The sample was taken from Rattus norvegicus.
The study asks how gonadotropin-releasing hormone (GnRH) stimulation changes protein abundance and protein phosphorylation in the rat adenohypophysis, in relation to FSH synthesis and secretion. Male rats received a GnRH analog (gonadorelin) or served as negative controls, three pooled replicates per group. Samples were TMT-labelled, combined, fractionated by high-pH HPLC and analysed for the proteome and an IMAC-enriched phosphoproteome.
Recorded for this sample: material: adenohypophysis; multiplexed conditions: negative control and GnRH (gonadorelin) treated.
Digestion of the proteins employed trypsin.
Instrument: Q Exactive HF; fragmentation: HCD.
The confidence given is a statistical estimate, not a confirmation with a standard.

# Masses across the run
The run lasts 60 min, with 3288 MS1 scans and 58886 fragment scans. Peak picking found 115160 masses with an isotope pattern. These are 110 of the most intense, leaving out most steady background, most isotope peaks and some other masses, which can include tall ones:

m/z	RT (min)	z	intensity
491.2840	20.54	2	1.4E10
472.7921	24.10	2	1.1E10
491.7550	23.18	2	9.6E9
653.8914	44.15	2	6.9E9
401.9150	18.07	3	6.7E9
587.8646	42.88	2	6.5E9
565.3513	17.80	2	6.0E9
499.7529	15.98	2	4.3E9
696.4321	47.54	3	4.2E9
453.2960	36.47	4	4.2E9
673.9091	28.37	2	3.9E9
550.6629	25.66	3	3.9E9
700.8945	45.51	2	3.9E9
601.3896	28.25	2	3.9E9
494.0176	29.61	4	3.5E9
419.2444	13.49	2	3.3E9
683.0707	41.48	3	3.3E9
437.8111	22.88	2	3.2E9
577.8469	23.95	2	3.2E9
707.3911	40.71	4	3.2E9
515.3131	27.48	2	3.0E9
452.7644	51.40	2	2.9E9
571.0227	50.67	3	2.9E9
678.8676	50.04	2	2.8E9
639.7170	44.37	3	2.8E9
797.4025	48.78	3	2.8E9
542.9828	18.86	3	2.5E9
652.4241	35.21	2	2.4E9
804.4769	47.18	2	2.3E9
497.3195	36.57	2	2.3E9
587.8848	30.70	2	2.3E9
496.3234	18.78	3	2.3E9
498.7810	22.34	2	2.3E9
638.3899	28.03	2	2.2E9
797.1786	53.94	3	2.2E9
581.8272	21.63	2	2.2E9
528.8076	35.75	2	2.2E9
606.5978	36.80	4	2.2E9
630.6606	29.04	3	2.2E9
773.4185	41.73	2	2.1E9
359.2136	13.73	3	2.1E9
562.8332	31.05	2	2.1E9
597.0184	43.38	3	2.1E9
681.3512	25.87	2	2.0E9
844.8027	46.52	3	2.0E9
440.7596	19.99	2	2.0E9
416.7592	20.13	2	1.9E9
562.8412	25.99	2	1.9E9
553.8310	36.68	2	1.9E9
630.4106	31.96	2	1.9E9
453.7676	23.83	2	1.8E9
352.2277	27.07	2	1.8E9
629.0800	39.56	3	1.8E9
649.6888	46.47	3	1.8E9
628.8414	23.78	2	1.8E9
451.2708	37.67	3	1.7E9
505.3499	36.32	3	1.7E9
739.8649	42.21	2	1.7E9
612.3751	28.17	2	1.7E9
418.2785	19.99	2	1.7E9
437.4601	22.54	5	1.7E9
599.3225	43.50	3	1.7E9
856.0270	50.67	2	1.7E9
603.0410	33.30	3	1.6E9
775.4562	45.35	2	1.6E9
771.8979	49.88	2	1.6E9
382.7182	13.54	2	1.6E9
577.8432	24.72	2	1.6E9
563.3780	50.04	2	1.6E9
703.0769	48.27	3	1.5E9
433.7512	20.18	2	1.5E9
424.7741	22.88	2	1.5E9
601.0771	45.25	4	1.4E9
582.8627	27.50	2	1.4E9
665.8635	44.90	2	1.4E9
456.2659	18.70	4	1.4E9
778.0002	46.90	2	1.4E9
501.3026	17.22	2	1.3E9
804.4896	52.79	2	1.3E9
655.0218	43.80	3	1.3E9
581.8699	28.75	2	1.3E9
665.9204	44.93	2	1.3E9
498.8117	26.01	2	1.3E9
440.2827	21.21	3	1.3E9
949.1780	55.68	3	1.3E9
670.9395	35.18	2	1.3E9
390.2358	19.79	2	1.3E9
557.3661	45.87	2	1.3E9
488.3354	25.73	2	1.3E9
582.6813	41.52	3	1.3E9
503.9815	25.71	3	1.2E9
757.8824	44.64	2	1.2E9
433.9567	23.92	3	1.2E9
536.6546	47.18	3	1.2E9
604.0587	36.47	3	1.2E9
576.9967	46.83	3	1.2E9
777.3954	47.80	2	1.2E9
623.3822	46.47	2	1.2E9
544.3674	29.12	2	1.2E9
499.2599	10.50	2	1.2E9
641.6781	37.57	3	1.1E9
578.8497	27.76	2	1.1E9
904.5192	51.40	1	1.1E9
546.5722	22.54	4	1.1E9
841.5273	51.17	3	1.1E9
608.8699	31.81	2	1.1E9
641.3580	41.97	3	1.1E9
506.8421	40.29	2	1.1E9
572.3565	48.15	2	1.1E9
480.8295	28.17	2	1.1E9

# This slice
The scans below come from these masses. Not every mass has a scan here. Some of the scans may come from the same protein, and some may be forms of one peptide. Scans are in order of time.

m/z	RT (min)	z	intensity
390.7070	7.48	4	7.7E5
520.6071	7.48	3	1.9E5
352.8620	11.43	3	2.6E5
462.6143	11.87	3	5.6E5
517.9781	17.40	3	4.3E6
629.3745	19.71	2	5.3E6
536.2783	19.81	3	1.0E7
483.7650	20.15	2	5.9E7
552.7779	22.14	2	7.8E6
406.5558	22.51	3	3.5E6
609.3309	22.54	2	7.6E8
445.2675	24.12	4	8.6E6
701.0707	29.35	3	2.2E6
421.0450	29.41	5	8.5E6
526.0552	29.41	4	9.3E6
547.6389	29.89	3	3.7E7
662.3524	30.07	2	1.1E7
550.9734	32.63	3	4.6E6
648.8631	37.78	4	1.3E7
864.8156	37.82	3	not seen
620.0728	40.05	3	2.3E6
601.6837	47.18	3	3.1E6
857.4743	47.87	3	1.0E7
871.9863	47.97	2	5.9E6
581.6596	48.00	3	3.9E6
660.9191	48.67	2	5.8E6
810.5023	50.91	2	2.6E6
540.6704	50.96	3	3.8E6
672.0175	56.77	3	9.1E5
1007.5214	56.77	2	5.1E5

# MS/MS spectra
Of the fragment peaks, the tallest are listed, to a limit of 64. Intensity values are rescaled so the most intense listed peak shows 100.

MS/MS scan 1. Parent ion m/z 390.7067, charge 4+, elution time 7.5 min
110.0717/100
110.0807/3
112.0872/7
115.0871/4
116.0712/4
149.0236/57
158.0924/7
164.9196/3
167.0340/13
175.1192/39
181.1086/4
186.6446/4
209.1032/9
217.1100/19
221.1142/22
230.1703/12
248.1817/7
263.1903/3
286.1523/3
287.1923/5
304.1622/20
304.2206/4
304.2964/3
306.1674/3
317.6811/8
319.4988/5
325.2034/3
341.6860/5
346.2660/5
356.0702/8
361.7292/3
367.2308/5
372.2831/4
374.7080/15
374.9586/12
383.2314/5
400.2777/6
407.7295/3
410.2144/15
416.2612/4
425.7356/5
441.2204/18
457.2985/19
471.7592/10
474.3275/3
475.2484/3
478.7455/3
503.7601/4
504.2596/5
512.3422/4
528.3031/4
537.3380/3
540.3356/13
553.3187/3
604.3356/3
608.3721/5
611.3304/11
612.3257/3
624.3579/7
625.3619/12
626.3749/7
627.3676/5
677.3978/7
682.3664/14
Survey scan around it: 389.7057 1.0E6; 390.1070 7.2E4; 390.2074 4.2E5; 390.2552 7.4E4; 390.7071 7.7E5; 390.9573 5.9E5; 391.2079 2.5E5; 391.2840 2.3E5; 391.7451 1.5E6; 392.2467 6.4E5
What each peak is:
175.1192 → y1
304.1622 → y2
441.2204 → y3
221.1142 → y3²⁺
611.3304 → y5
306.1674 → y5²⁺
682.3664 → y6
341.6860 → y6²⁺
410.2144 → y7²⁺
478.7455 → y8²⁺
319.4988 → y8³⁺
287.1923 → b1
400.2777 → b2
457.2985 → b3
604.3356 → b4
475.2484 → b7²⁺
503.7601 → b8²⁺
158.0924 → y1-NH3
286.1523 → y2-H2O
540.3356 → b4-CH4SO
677.3978 → b5-CH4SO
372.2831 → a2
374.7080 → prec-CH4SO⁴⁺
181.1086 → internal HA-CO
209.1032 → internal HA
110.0717 → Imm-H
112.0872 → Imm-R-NH3
230.1703 → cleaved tag
374.9586 → prec-CH4SO⁴⁺+i
Proposed peptide: [TMT6plex]-GIGM[Oxidation]HHAGLHER, probability 99%
From: Activating signal cointegrator 1 complex subunit 3 (Ascc3, F1LPQ2)

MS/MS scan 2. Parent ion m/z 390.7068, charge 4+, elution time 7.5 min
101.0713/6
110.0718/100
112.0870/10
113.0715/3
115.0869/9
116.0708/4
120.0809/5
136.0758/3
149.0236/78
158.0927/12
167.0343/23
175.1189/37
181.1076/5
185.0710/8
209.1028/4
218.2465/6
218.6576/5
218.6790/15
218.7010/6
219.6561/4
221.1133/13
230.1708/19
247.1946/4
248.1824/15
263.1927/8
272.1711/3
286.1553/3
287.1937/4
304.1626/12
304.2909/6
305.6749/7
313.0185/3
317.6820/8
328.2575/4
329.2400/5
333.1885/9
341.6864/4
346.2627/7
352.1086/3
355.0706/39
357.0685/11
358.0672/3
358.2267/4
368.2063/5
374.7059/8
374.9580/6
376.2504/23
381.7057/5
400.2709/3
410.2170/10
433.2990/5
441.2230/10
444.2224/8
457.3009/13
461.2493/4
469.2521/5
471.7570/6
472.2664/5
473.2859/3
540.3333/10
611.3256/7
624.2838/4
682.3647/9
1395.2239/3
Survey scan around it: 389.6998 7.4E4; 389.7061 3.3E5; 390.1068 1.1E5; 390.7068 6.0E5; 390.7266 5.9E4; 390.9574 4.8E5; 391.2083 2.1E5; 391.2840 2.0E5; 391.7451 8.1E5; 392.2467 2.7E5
Same precursor as scan 1 and at about the same time. The peaks in common include that scan's y1, y2, y3, y3²⁺, y5, y6, y6²⁺ and y7²⁺.
What each peak is:
175.1189 → y1
304.1626 → y2
441.2230 → y3
221.1133 → y3²⁺
611.3256 → y5
682.3647 → y6
341.6864 → y6²⁺
410.2170 → y7²⁺
287.1937 → b1
400.2709 → b2
457.3009 → b3
158.0927 → y1-NH3
286.1553 → y2-H2O
540.3333 → b4-CH4SO
374.7059 → prec-CH4SO⁴⁺
110.0718 → Imm-H
112.0870 → Imm-R-NH3
230.1708 → cleaved tag
374.9580 → prec-CH4SO⁴⁺+i
Proposed peptide: [TMT6plex]-GIGM[Oxidation]HHAGLHER, probability 99%
From: Activating signal cointegrator 1 complex subunit 3 (Ascc3, F1LPQ2)

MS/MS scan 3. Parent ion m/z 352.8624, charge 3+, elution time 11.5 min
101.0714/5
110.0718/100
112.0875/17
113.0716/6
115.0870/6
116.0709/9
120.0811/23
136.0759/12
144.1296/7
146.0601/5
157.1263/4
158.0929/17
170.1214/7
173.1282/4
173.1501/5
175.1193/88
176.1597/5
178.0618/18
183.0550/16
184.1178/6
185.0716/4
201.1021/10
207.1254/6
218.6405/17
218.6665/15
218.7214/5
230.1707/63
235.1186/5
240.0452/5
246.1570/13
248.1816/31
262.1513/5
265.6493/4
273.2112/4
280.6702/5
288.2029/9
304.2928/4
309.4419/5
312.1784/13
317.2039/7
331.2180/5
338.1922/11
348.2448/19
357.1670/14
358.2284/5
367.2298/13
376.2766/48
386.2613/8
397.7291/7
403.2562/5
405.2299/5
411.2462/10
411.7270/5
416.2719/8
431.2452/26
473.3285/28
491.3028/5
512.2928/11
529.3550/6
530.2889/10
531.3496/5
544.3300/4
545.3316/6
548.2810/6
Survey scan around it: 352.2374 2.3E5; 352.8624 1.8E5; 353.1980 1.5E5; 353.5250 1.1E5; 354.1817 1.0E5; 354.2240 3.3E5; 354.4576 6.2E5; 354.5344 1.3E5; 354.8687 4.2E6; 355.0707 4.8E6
What each peak is: nothing assigned
Proposed peptide: not identified

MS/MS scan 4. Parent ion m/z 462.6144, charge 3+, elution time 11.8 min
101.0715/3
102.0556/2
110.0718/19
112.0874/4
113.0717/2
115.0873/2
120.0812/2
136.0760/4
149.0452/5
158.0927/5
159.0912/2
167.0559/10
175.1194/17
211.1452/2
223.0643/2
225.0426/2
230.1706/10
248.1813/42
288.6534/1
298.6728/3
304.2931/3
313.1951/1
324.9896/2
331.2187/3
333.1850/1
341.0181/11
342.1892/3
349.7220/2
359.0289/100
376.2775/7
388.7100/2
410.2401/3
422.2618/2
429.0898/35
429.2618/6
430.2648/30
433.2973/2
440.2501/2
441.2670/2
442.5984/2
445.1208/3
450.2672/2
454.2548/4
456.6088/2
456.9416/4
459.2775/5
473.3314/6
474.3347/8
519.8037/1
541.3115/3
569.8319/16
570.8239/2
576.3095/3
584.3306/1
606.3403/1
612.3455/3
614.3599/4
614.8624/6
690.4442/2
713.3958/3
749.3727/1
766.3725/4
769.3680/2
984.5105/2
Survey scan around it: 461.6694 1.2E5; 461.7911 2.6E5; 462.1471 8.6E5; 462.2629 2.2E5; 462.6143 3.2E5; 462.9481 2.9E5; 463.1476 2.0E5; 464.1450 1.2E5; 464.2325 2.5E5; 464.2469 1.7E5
What each peak is: nothing assigned
Proposed peptide: no confident match

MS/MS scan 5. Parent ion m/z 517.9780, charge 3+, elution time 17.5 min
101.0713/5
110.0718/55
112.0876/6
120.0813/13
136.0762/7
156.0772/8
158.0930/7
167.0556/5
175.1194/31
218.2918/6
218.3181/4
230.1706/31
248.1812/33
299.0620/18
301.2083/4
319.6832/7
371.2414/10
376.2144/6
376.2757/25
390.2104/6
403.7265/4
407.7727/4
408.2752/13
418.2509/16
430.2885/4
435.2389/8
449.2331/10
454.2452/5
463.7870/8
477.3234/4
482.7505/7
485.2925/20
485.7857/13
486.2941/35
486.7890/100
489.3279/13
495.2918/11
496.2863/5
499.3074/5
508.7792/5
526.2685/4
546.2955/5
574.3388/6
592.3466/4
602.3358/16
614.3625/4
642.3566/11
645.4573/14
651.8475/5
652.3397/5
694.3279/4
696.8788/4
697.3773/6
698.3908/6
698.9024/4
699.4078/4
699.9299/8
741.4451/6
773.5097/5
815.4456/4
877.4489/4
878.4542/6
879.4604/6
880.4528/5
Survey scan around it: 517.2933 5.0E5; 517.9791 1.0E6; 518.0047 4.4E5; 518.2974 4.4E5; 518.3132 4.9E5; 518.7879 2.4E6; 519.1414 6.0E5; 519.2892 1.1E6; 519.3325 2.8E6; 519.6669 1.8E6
What each peak is:
376.2757 → y1
645.4573 → y4
773.5097 → y5
495.2918 → b2
642.3566 → b3
390.2104 → b4²⁺
454.2452 → b5²⁺
482.7505 → b6²⁺
614.3625 → a3
101.0713 → Imm-Q
110.0718 → Imm-H
120.0813 → Imm-F
230.1706 → cleaved tag
Proposed peptide: [TMT6plex]-QHFHQGVLK[TMT6plex], probability 99%
From: Activating signal cointegrator 1 complex subunit 3 (Ascc3, F1LPQ2)

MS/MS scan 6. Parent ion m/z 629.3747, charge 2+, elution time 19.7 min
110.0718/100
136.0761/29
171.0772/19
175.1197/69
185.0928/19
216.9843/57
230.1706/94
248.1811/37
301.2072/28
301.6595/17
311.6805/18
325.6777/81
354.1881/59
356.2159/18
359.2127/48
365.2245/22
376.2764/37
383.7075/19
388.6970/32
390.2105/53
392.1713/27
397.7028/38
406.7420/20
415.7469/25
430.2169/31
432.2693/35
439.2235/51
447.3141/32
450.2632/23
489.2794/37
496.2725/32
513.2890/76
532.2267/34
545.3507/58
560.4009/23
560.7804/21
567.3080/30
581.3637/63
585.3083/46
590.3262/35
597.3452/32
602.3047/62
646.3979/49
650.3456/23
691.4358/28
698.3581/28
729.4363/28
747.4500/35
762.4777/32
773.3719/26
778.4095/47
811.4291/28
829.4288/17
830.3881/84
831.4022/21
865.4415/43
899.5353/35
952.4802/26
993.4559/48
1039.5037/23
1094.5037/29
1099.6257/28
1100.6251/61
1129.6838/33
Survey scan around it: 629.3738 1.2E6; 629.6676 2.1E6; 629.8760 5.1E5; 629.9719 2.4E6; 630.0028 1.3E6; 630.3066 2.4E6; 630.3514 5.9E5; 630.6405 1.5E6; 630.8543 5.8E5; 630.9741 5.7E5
What each peak is:
376.2764 → y1
447.3141 → y2
560.4009 → y3
691.4358 → y4
762.4777 → y5
899.5353 → y6
450.2632 → y6²⁺
359.2127 → b1
496.2725 → b2
567.3080 → b3
698.3581 → b4
811.4291 → b5
110.0718 → Imm-H
230.1706 → cleaved tag
Proposed peptide: [TMT6plex]-EHAMLAK[TMT6plex], probability 99%
From: G1 to S phase transition 1 (Gspt1, M0RC00)

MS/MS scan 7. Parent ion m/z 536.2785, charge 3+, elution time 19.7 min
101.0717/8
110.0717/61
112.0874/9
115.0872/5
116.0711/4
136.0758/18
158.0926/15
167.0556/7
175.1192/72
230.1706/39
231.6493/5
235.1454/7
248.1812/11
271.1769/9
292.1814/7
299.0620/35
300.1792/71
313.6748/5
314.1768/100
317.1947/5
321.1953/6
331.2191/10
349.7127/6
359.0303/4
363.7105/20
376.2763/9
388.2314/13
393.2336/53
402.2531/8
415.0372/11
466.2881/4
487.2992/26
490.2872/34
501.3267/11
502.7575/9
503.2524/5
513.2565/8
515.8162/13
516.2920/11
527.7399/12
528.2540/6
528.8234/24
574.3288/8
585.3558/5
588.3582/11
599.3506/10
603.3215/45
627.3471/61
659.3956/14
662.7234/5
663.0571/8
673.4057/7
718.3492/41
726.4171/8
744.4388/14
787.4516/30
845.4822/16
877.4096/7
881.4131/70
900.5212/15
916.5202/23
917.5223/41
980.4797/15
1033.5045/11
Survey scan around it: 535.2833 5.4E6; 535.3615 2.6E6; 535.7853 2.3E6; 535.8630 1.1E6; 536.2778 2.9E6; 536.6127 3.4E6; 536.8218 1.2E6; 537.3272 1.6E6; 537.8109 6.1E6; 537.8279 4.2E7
What each peak is:
175.1192 → y1
317.1947 → y3
388.2314 → y4
516.2920 → y5
603.3215 → y6
718.3492 → y7
881.4131 → y8
980.4797 → y9
393.2336 → b1
490.2872 → b2
627.3471 → b3
314.1768 → b3²⁺
726.4171 → b4
363.7105 → b4²⁺
502.7575 → b6²⁺
158.0926 → y1-NH3
599.3506 → a3
101.0717 → Imm-Q
110.0717 → Imm-H
112.0874 → Imm-R-NH3
136.0758 → Imm-Y
230.1706 → cleaved tag
Proposed peptide: [TMT6plex]-YPHVYDSQAAAR, probability 99%
From: Activating signal cointegrator 1 complex subunit 3 (Ascc3, F1LPQ2)

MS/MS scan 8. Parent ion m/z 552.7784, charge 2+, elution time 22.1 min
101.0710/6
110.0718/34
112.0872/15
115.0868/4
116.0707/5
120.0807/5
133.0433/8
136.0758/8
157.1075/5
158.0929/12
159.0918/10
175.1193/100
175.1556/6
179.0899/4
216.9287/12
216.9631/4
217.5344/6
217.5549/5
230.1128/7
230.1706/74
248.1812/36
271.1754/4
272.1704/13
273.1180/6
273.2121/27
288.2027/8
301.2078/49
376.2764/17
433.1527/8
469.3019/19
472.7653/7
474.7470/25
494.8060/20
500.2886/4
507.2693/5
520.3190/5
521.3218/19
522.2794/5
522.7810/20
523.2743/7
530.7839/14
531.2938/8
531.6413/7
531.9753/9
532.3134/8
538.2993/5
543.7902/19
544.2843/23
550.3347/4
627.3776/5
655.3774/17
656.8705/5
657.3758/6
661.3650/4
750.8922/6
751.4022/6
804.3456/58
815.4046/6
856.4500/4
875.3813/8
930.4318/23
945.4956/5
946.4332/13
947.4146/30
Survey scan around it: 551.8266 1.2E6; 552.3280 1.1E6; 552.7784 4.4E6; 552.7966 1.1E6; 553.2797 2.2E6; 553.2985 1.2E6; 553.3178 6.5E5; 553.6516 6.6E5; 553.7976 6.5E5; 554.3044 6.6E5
What each peak is:
175.1193 → y1
804.3456 → y6
301.2078 → b1
469.3019 → b3
655.3774 → b4
815.4046 → b5
930.4318 → b6
157.1075 → y1-H2O
158.0929 → y1-NH3
273.1180 → y2-NH3
433.1527 → y3-NH3
273.2121 → a1
112.0872 → Imm-R-NH3
133.0433 → Imm-C(cam)
159.0918 → Imm-W
230.1706 → cleaved tag
Proposed peptide: [TMT6plex]-APAWC[Carbamidomethyl]DR, probability 95%
From: Type II inositol 1,4,5-trisphosphate 5-phosphatase (Inpp5b, D4A2N2)

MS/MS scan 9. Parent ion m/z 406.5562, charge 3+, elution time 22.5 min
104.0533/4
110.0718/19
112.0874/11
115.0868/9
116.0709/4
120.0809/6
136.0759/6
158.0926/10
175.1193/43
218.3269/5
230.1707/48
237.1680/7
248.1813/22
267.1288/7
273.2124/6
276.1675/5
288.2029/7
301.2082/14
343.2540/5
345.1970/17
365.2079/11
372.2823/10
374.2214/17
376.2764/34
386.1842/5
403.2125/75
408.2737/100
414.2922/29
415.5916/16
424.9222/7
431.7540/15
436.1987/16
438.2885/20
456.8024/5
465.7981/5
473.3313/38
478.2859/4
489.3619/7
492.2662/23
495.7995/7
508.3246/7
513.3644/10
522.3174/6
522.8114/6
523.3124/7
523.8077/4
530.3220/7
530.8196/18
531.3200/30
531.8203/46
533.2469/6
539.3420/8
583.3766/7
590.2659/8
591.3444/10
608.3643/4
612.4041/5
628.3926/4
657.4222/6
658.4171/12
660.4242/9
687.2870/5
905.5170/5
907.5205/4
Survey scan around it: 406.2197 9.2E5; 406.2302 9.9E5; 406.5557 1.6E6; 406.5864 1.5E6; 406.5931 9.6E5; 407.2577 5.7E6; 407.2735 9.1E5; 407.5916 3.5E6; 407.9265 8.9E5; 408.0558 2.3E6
What each peak is:
175.1193 → y1
276.1675 → y2
436.1987 → y3
533.2469 → y4
267.1288 → y4²⁺
301.2082 → b1
414.2922 → b2
513.3644 → b3
628.3926 → b4
158.0926 → y1-NH3
687.2870 → y6-H2O
273.2124 → a1
112.0874 → Imm-R-NH3
230.1707 → cleaved tag
Proposed peptide: [TMT6plex]-ALVDGPC[Carbamidomethyl]TR, probability 99%
From: Large ribosomal subunit protein eL14 (Rpl14, Q63507)

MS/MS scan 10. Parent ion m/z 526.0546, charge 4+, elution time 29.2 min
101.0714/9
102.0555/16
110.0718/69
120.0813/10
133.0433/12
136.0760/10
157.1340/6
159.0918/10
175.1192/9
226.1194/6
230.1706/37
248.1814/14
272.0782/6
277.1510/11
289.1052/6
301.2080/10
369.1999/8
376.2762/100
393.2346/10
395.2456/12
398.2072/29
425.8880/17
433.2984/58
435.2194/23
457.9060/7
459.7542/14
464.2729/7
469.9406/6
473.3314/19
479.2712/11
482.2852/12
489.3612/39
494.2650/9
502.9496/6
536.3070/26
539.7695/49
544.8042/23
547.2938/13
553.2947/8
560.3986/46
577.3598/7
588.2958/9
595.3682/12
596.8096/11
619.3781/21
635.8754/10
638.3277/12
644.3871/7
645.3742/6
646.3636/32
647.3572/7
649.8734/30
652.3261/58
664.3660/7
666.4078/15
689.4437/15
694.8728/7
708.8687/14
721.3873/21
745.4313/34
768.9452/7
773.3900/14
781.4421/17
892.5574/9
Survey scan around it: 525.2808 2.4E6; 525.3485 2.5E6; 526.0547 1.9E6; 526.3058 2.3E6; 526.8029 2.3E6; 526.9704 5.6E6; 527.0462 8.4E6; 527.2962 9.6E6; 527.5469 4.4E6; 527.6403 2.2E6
What each peak is:
175.1192 → y1
369.1999 → y3
482.2852 → y4
595.3682 → y5
666.4078 → y6
544.8042 → b5²⁺
649.8734 → b7²⁺
479.2712 → b8³⁺
502.9496 → b9³⁺
464.2729 → y4-H2O
101.0714 → Imm-Q
102.0555 → Imm-E
110.0718 → Imm-H
230.1706 → cleaved tag
Proposed peptide: [TMT6plex]-QDEEK[TMT6plex]PLHALLHGR, probability 99%
From: Insulin-like growth factor-binding protein 5 (Igfbp5, P24594)
Likely co-fragmented peptide: [TMT6plex]-TSEVVIGQC[Carbamidomethyl]K[TMT6plex], charge 3, m/z 526.97; its peaks: y1 376.2762, y2 536.3070, b3 547.2938, b4 646.3636, y3 664.3660, y4 721.3873, b5 745.4313

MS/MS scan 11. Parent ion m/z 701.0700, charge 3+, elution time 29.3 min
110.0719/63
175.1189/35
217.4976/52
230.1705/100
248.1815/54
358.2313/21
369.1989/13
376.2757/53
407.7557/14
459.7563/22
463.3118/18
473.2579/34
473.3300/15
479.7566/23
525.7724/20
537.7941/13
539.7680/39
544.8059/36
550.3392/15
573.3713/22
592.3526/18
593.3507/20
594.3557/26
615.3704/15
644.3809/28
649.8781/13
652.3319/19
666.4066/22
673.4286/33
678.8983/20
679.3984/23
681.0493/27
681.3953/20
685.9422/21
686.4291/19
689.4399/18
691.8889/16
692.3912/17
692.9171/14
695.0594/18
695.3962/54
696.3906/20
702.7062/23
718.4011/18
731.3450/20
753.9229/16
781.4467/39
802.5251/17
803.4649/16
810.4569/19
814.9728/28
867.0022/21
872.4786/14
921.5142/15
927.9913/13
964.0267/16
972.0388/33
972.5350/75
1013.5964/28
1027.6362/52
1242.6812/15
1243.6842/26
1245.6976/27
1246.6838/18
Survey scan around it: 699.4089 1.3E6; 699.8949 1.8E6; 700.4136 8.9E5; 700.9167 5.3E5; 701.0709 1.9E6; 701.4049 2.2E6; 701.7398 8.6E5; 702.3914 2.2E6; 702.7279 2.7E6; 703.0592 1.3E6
The same neutral mass as scan 10, in a different charge state and at about the same time. Recurring here: that scan's b5²⁺, b7²⁺, y1, y3 and y6.
What each peak is:
175.1189 → y1
369.1989 → y3
666.4066 → y6
803.4649 → y7
1013.5964 → y9
685.9422 → y10²⁺
814.9728 → y12²⁺
872.4786 → y13²⁺
358.2313 → b1
473.2579 → b2
731.3450 → b4
544.8059 → b5²⁺
649.8781 → b7²⁺
718.4011 → b8²⁺
753.9229 → b9²⁺
810.4569 → b10²⁺
867.0022 → b11²⁺
964.0267 → b13²⁺
695.0594 → prec-H2O³⁺
695.3962 → prec-NH3³⁺
110.0719 → Imm-H
230.1705 → cleaved tag
Proposed peptide: [TMT6plex]-QDEEK[TMT6plex]PLHALLHGR, probability 99%
From: Insulin-like growth factor-binding protein 5 (Igfbp5, P24594)

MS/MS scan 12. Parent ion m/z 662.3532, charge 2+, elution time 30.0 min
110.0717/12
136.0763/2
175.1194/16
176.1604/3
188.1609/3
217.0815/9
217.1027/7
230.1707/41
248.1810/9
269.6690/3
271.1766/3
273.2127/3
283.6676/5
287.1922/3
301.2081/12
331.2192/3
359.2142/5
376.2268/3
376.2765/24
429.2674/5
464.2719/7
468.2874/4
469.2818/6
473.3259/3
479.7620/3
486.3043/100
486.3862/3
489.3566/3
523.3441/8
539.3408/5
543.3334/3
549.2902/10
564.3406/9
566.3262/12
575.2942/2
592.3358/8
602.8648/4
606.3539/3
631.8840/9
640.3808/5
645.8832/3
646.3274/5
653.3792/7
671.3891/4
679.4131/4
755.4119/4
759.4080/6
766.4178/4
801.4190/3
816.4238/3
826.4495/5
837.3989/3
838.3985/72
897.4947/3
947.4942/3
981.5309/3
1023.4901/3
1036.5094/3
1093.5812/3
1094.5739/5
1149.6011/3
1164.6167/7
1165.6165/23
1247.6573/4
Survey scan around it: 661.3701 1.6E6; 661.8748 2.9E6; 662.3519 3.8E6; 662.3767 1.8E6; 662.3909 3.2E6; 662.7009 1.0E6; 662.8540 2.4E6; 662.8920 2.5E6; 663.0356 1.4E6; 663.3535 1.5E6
What each peak is:
175.1194 → y1
486.3043 → y4
1023.4901 → y8
301.2081 → b1
464.2719 → b2
592.3358 → b3
838.3985 → b5
1036.5094 → b7
271.1766 → y2-NH3
469.2818 → y4-NH3
273.2127 → a1
564.3406 → a3
136.0763 → Imm-Y
230.1707 → cleaved tag
Proposed peptide: [TMT6plex]-AYQMDPTLR, probability 99%
From: Activating signal cointegrator 1 complex subunit 3 (Ascc3, F1LPQ2)

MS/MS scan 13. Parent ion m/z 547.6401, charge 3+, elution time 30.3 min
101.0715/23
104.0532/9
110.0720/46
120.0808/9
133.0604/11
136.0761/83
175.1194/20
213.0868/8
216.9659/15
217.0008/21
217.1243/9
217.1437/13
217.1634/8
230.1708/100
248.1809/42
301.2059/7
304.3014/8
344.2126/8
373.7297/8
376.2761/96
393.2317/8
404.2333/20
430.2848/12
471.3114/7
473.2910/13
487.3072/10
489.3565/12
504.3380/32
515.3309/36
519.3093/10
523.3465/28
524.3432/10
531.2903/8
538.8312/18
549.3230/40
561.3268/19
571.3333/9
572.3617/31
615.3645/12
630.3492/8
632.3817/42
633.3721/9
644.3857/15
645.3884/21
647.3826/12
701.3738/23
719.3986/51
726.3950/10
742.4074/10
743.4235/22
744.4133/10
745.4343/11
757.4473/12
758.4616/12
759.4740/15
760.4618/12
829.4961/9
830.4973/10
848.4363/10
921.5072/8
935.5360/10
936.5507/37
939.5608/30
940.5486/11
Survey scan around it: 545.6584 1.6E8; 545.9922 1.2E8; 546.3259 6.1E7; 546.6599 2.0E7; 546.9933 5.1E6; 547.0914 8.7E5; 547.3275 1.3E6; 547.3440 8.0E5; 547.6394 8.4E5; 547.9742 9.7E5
What each peak is: nothing assigned
Proposed peptide: unassigned

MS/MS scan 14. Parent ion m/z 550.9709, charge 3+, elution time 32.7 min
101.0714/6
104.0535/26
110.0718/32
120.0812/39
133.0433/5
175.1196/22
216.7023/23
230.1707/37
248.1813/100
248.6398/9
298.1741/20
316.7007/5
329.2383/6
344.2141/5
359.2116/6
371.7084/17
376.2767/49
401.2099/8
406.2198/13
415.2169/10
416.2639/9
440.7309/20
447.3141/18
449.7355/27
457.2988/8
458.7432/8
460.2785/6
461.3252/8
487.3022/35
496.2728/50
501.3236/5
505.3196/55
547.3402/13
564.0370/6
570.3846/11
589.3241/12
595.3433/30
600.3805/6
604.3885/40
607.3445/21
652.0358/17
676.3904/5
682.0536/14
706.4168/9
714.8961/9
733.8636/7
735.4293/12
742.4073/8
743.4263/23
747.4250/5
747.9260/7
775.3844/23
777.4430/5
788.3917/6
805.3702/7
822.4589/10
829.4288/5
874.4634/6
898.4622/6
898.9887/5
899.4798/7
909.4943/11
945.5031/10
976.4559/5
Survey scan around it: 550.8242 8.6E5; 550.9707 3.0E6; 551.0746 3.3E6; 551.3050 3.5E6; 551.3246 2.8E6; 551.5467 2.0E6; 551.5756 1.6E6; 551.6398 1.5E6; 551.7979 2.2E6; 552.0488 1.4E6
What each peak is:
376.2767 → y1
505.3196 → y2
604.3885 → y3
735.4293 → y4
822.4589 → y5
909.4943 → y6
359.2116 → b1
496.2728 → b2
248.6398 → b2²⁺
595.3433 → b3
298.1741 → b3²⁺
742.4073 → b4
371.7084 → b4²⁺
458.7432 → b6²⁺
406.2198 → b5-H2O²⁺
898.4622 → b6-H2O
449.7355 → b6-H2O²⁺
104.0535 → Imm-M
110.0718 → Imm-H
120.0812 → Imm-F
230.1707 → cleaved tag
Proposed peptide: [TMT6plex]-EHVFSSMVEK[TMT6plex], probability 99%
From: Activating signal cointegrator 1 complex subunit 3 (Ascc3, F1LPQ2)

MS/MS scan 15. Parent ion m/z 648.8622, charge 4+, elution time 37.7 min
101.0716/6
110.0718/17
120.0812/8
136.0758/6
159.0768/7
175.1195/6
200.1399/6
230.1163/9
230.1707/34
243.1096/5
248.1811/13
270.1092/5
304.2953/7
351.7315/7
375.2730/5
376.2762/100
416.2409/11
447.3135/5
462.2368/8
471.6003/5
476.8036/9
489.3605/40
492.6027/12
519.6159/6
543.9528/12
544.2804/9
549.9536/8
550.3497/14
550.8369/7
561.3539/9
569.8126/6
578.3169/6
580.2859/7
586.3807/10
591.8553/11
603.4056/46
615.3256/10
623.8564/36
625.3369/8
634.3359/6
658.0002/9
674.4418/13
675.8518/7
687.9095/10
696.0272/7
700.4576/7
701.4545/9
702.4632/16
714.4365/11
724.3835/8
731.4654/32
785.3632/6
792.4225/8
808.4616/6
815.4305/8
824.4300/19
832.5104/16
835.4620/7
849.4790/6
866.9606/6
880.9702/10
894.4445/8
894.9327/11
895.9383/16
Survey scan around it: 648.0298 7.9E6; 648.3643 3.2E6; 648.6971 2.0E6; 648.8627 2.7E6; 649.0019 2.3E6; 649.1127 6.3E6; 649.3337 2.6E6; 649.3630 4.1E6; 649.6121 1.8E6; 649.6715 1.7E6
What each peak is:
376.2762 → y1
489.3605 → y2
603.4056 → y3
674.4418 → y4
731.4654 → y5
832.5104 → y6
625.3369 → y10²⁺
702.4632 → b2
351.7315 → b2²⁺
476.8036 → b4²⁺
623.8564 → b6²⁺
416.2409 → b6³⁺
824.4300 → b10²⁺
549.9536 → b10³⁺
880.9702 → b11²⁺
586.3807 → y3-NH3
714.4365 → y5-NH3
815.4305 → b10-H2O²⁺
159.0768 → internal TG
230.1163 → internal TGA
243.1096 → internal GAN
110.0718 → Imm-H
120.0812 → Imm-F
230.1707 → cleaved tag
Proposed peptide: [TMT6plex]-K[TMT6plex]DIHFM[Oxidation]PC[Carbamidomethyl]SGLTGANLK[TMT6plex], probability 50%; else [TMT6plex]-K[TMT6plex]DIHFM[Oxidation]PC[Carbamidomethyl]SGLTGANIK[TMT6plex], probability 50%
Leucine and isoleucine cannot be told apart here.
From: G1 to S phase transition 1 (Gspt1, M0RC00)

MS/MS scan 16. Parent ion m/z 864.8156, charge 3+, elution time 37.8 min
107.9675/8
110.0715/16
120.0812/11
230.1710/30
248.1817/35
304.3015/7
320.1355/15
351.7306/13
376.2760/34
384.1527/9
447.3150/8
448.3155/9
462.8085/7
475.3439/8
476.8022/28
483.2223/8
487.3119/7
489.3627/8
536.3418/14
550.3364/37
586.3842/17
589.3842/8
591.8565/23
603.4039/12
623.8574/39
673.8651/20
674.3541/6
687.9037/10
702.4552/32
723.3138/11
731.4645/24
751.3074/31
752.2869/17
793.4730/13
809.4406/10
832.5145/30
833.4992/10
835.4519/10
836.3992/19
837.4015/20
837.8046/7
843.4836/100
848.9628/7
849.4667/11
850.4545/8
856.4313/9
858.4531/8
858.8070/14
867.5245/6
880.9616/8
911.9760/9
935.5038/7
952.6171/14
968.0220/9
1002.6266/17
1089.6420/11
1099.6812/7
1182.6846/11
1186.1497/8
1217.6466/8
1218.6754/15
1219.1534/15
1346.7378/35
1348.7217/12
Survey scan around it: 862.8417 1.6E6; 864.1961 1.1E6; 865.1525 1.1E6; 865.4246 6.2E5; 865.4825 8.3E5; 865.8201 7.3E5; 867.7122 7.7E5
What each peak is:
376.2760 → y1
489.3627 → y2
603.4039 → y3
731.4645 → y5
832.5145 → y6
1002.6266 → y8
1089.6420 → y9
1346.7378 → y11
673.8651 → y11²⁺
702.4552 → b2
351.7306 → b2²⁺
952.6171 → b4
476.8022 → b4²⁺
1099.6812 → b5
550.3364 → b5²⁺
623.8574 → b6²⁺
880.9616 → b11²⁺
586.3842 → y3-NH3
843.4836 → prec-CH4SO³⁺
858.8070 → prec-H2O³⁺
110.0715 → Imm-H
120.0812 → Imm-F
230.1710 → cleaved tag
Proposed peptide: [TMT6plex]-K[TMT6plex]DIHFM[Oxidation]PC[Carbamidomethyl]SGLTGANLK[TMT6plex], probability 50%; else [TMT6plex]-K[TMT6plex]DIHFM[Oxidation]PC[Carbamidomethyl]SGLTGANIK[TMT6plex], probability 50%
Leucine and isoleucine cannot be told apart here.
From: G1 to S phase transition 1 (Gspt1, M0RC00)

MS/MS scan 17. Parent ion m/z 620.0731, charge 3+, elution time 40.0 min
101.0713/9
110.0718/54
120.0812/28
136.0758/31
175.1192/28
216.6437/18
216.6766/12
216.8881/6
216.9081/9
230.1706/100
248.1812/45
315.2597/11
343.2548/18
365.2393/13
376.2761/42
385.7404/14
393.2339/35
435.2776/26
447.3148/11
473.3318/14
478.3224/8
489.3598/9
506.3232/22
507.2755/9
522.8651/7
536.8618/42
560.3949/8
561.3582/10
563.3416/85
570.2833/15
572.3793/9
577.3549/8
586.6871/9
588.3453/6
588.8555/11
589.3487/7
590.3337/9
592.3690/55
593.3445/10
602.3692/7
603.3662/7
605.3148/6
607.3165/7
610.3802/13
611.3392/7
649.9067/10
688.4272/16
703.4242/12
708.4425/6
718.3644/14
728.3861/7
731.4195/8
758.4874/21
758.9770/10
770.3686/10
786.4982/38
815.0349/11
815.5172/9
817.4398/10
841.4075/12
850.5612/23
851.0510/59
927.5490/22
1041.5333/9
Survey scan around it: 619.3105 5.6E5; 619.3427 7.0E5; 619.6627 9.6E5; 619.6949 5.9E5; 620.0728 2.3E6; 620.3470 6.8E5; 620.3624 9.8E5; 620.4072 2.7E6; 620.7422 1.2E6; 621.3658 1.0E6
What each peak is:
376.2761 → y1
447.3148 → y2
560.3949 → y3
786.4982 → y5
572.3793 → y6²⁺
758.4874 → y10²⁺
343.2548 → b1
602.3692 → b4
536.8618 → b6²⁺
649.9067 → b8²⁺
315.2597 → a1
230.1706 → cleaved tag
Proposed peptide: [TMT6plex]-LTSAIK[TMT6plex]PEIAK[TMT6plex], probability 99%
From: Granule associated Rac and RHOG effector 1 (Garre1, A0ABK0M298)

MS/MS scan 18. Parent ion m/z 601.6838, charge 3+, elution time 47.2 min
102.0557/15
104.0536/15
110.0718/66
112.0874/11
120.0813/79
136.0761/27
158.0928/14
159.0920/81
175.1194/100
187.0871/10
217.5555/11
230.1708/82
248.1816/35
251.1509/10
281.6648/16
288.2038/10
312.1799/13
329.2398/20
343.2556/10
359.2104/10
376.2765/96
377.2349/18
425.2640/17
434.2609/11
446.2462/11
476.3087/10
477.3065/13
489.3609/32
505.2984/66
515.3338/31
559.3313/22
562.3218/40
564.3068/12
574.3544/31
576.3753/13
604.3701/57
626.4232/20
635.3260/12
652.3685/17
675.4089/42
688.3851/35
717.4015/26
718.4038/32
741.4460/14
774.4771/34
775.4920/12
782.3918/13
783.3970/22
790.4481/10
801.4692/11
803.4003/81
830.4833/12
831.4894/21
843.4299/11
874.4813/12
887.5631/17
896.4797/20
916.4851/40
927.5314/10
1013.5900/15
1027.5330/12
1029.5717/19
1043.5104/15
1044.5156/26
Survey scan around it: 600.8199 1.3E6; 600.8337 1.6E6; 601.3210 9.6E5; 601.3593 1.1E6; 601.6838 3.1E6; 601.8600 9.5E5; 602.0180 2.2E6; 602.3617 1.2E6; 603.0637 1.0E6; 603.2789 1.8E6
What each peak is:
175.1194 → y1
312.1799 → y2
425.2640 → y3
562.3218 → y4
281.6648 → y4²⁺
675.4089 → y5
774.4771 → y6
887.5631 → y7
446.2462 → b2
559.3313 → b3
803.4003 → b5
916.4851 → b6
1029.5717 → b7
158.0928 → y1-NH3
102.0557 → Imm-E
110.0718 → Imm-H
112.0874 → Imm-R-NH3
230.1708 → cleaved tag
Proposed peptide: [TMT6plex]-DTIEDILVLHLHR, probability 99%
From: Type II inositol 1,4,5-trisphosphate 5-phosphatase (Inpp5b, D4A2N2)
Likely co-fragmented peptide: [TMT6plex]-FGAVWTGDNTAEWDHLK[TMT6plex], charge 4, m/z 602.06; its peaks: y1 376.2765, b2 434.2609, y2 489.3609, b3 505.2984, b4 604.3701, y3 626.4232, y4 741.4460, b5 790.4481, y5 927.5314

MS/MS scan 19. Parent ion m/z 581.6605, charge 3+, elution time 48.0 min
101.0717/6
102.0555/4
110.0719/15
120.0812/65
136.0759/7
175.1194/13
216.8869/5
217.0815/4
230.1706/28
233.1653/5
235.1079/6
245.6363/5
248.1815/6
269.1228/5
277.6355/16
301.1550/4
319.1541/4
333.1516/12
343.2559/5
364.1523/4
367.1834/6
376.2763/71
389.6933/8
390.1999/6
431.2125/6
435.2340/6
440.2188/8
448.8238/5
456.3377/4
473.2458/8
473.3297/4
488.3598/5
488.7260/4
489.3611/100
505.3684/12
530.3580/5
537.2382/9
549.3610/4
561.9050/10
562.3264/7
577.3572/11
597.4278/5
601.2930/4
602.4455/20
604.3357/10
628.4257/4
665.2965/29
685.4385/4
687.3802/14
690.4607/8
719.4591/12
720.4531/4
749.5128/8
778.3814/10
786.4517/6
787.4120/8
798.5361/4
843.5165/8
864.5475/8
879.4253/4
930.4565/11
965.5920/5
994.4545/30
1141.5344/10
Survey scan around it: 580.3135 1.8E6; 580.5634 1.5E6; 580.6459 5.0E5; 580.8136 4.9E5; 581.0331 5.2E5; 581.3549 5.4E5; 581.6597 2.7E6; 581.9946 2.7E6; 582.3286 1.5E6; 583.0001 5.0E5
What each peak is:
376.2763 → y1
489.3611 → y2
602.4455 → y3
749.5128 → y4
864.5475 → y5
965.5920 → y6
390.1999 → b1
537.2382 → b2
665.2965 → b3
778.3814 → b4
879.4253 → b5
994.4545 → b6
1141.5344 → b7
930.4565 → b6-CH4SO
217.0815 → internal TD
364.1523 → internal TDF
101.0717 → Imm-Q
120.0812 → Imm-F
230.1706 → cleaved tag
Proposed peptide: [TMT6plex]-C[Carbamidomethyl]M[Oxidation]QLTDFILK[TMT6plex], probability 99%
From: Large ribosomal subunit protein eL14 (Rpl14, Q63507)

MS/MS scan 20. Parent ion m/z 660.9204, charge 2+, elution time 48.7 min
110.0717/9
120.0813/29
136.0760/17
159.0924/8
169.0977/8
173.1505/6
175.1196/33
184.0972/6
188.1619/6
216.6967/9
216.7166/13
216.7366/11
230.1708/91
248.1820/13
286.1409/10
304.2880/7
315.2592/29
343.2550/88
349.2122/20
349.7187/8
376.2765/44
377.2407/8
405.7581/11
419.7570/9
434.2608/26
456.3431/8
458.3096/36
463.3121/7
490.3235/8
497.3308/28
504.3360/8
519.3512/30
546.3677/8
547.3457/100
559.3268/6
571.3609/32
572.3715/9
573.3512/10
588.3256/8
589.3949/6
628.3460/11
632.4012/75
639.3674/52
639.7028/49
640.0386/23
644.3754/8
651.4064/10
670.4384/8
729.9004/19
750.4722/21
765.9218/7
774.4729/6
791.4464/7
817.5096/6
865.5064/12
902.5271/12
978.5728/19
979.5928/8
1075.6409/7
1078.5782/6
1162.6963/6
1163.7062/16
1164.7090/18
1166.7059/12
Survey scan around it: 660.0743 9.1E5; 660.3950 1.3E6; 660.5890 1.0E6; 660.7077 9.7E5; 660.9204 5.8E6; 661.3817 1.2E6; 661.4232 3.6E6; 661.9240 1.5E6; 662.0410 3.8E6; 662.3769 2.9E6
What each peak is:
376.2765 → y1
504.3360 → y2
651.4064 → y3
750.4722 → y4
865.5064 → y5
978.5728 → y6
343.2550 → b1
456.3431 → b2
571.3609 → b3
670.4384 → b4
817.5096 → b5
315.2592 → a1
120.0813 → Imm-F
230.1708 → cleaved tag
Proposed peptide: [TMT6plex]-ILDVFQK[TMT6plex], probability 99%
From: FAT atypical cadherin 1 (Fat1, A0A8I6AQL3)

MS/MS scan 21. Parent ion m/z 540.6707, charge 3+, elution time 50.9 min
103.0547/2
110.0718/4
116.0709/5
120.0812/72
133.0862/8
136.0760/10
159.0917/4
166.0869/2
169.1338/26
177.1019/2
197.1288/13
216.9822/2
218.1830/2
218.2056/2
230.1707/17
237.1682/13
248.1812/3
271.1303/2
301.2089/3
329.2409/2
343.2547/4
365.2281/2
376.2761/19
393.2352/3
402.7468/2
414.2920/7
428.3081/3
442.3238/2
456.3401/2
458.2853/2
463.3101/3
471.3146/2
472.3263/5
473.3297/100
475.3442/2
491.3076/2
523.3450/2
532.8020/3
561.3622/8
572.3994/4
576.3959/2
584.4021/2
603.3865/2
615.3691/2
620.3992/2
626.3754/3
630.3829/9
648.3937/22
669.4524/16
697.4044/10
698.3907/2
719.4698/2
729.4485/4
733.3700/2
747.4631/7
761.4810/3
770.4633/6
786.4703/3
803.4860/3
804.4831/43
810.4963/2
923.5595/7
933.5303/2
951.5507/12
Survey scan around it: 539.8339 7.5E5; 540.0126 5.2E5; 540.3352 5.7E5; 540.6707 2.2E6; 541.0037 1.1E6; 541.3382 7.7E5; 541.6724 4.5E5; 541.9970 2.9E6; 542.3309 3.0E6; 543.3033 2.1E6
What each peak is:
376.2761 → y1
473.3297 → y2
237.1682 → y2²⁺
572.3994 → y3
669.4524 → y4
301.2089 → b1
414.2920 → b2
561.3622 → b3
648.3937 → b4
747.4631 → b5
804.4831 → b6
951.5507 → b7
630.3829 → b4-H2O
729.4485 → b5-H2O
786.4703 → b6-H2O
620.3992 → a4
719.4698 → a5
923.5595 → a7
810.4963 → prec²⁺
169.1338 → internal PV-CO
197.1288 → internal PV
120.0812 → Imm-F
230.1707 → cleaved tag
Proposed peptide: [TMT6plex]-ALFSVGFPVPK[TMT6plex], probability 99%
From: Acyl-CoA dehydrogenase family member 11 (Acad11, B3DMA2)

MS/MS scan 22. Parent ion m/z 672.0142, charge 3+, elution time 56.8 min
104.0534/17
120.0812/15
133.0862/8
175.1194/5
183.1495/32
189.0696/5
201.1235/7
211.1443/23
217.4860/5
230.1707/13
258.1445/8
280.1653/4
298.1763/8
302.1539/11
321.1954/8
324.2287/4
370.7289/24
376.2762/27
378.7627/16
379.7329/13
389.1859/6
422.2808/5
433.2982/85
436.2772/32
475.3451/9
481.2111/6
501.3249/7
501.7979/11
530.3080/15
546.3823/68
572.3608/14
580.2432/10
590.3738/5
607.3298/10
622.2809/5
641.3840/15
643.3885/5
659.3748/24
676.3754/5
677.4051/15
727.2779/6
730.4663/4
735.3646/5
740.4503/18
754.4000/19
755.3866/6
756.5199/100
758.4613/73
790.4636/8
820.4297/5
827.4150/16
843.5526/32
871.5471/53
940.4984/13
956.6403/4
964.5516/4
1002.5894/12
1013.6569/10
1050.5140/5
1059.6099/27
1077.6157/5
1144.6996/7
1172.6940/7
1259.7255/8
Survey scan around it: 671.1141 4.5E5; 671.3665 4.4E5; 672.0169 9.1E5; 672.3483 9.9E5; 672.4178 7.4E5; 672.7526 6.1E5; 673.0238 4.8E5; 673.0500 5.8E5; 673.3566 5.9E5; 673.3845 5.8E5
What each peak is:
175.1194 → y1
622.2809 → y5
735.3646 → y6
1050.5140 → y9
607.3298 → b3
754.4000 → b4
104.0534 → Imm-M
120.0812 → Imm-F
230.1707 → cleaved tag
Proposed peptide: [TMT6plex]-YVDFPITDVLQMMGR, probability 90%
From: Activating signal cointegrator 1 complex subunit 3 (Ascc3, F1LPQ2)
Likely co-fragmented peptide: [TMT6plex]-SALASVIMGLSPILGK[TMT6plex], charge 3, m/z 672.42; its peaks: y1 376.2762, y2 433.2982, b3 501.3249, y3 546.3823, b4 572.3608, y5 756.5199, b6 758.4613, y6 843.5526, b7 871.5471, y7 956.6403, b8 1002.5894, y8 1013.6569, b9 1059.6099, y9 1144.6996, b10 1172.6940, b11 1259.7255

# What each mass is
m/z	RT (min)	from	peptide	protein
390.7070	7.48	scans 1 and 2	[TMT6plex]-GIGM[Oxidation]HHAGLHER	Ascc3
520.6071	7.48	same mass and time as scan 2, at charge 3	[TMT6plex]-GIGM[Oxidation]HHAGLHER	Ascc3
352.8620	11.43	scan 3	unlabelled	-
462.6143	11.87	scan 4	unlabelled	-
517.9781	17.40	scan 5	[TMT6plex]-QHFHQGVLK[TMT6plex]	Ascc3
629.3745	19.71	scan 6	[TMT6plex]-EHAMLAK[TMT6plex]	Gspt1
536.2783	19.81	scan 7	[TMT6plex]-YPHVYDSQAAAR	Ascc3
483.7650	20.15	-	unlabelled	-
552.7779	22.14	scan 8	[TMT6plex]-APAWC[Carbamidomethyl]DR	Inpp5b
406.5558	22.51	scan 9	[TMT6plex]-ALVDGPC[Carbamidomethyl]TR	Rpl14
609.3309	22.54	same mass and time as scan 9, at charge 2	[TMT6plex]-ALVDGPC[Carbamidomethyl]TR	Rpl14
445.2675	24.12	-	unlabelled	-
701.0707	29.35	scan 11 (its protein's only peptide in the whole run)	[TMT6plex]-QDEEK[TMT6plex]PLHALLHGR	Igfbp5 (rests on one peptide)
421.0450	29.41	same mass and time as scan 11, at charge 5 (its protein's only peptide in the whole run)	[TMT6plex]-QDEEK[TMT6plex]PLHALLHGR	Igfbp5 (rests on one peptide)
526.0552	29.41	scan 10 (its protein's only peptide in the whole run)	[TMT6plex]-QDEEK[TMT6plex]PLHALLHGR	Igfbp5 (rests on one peptide)
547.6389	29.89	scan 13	unlabelled	-
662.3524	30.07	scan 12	[TMT6plex]-AYQMDPTLR	Ascc3
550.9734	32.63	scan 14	[TMT6plex]-EHVFSSMVEK[TMT6plex]	Ascc3
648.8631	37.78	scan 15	[TMT6plex]-K[TMT6plex]DIHFM[Oxidation]PC[Carbamidomethyl]SGLTGANLK[TMT6plex] (I or L uncertain)	Gspt1
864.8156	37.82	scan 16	[TMT6plex]-K[TMT6plex]DIHFM[Oxidation]PC[Carbamidomethyl]SGLTGANLK[TMT6plex] (I or L uncertain)	Gspt1
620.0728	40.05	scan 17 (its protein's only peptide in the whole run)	[TMT6plex]-LTSAIK[TMT6plex]PEIAK[TMT6plex]	Garre1 (rests on one peptide)
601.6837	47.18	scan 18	[TMT6plex]-DTIEDILVLHLHR	Inpp5b
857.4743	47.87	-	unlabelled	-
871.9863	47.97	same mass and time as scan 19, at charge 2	[TMT6plex]-C[Carbamidomethyl]M[Oxidation]QLTDFILK[TMT6plex]	Rpl14
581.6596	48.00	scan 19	[TMT6plex]-C[Carbamidomethyl]M[Oxidation]QLTDFILK[TMT6plex]	Rpl14
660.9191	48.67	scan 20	[TMT6plex]-ILDVFQK[TMT6plex]	Fat1
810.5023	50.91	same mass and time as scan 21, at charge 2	[TMT6plex]-ALFSVGFPVPK[TMT6plex]	Acad11
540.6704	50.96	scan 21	[TMT6plex]-ALFSVGFPVPK[TMT6plex]	Acad11
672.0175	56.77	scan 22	[TMT6plex]-YVDFPITDVLQMMGR	Ascc3
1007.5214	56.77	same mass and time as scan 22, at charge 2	[TMT6plex]-YVDFPITDVLQMMGR	Ascc3

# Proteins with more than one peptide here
- Scans 1, 2, 5, 7, 12, 14 and 22: 6 peptides of Activating signal cointegrator 1 complex subunit 3 (Ascc3, F1LPQ2). These scans cover residues 403-414, 520-528, 940-948, 1615-1626, 1675-1689 and 2007-2016 of its 2197 residues.
- Scans 6, 15 and 16: 2 peptides of G1 to S phase transition 1 (Gspt1, M0RC00). These scans cover residues 339-345 and 391-407 of its 636 residues.
- Scans 8 and 18: 2 peptides of Type II inositol 1,4,5-trisphosphate 5-phosphatase (Inpp5b, D4A2N2). These scans cover residues 602-608 and 758-770 of its 996 residues.
- Scans 9 and 19: 2 peptides of Large ribosomal subunit protein eL14 (Rpl14, Q63507). These scans cover residues 36-44 and 54-63 of its 214 residues.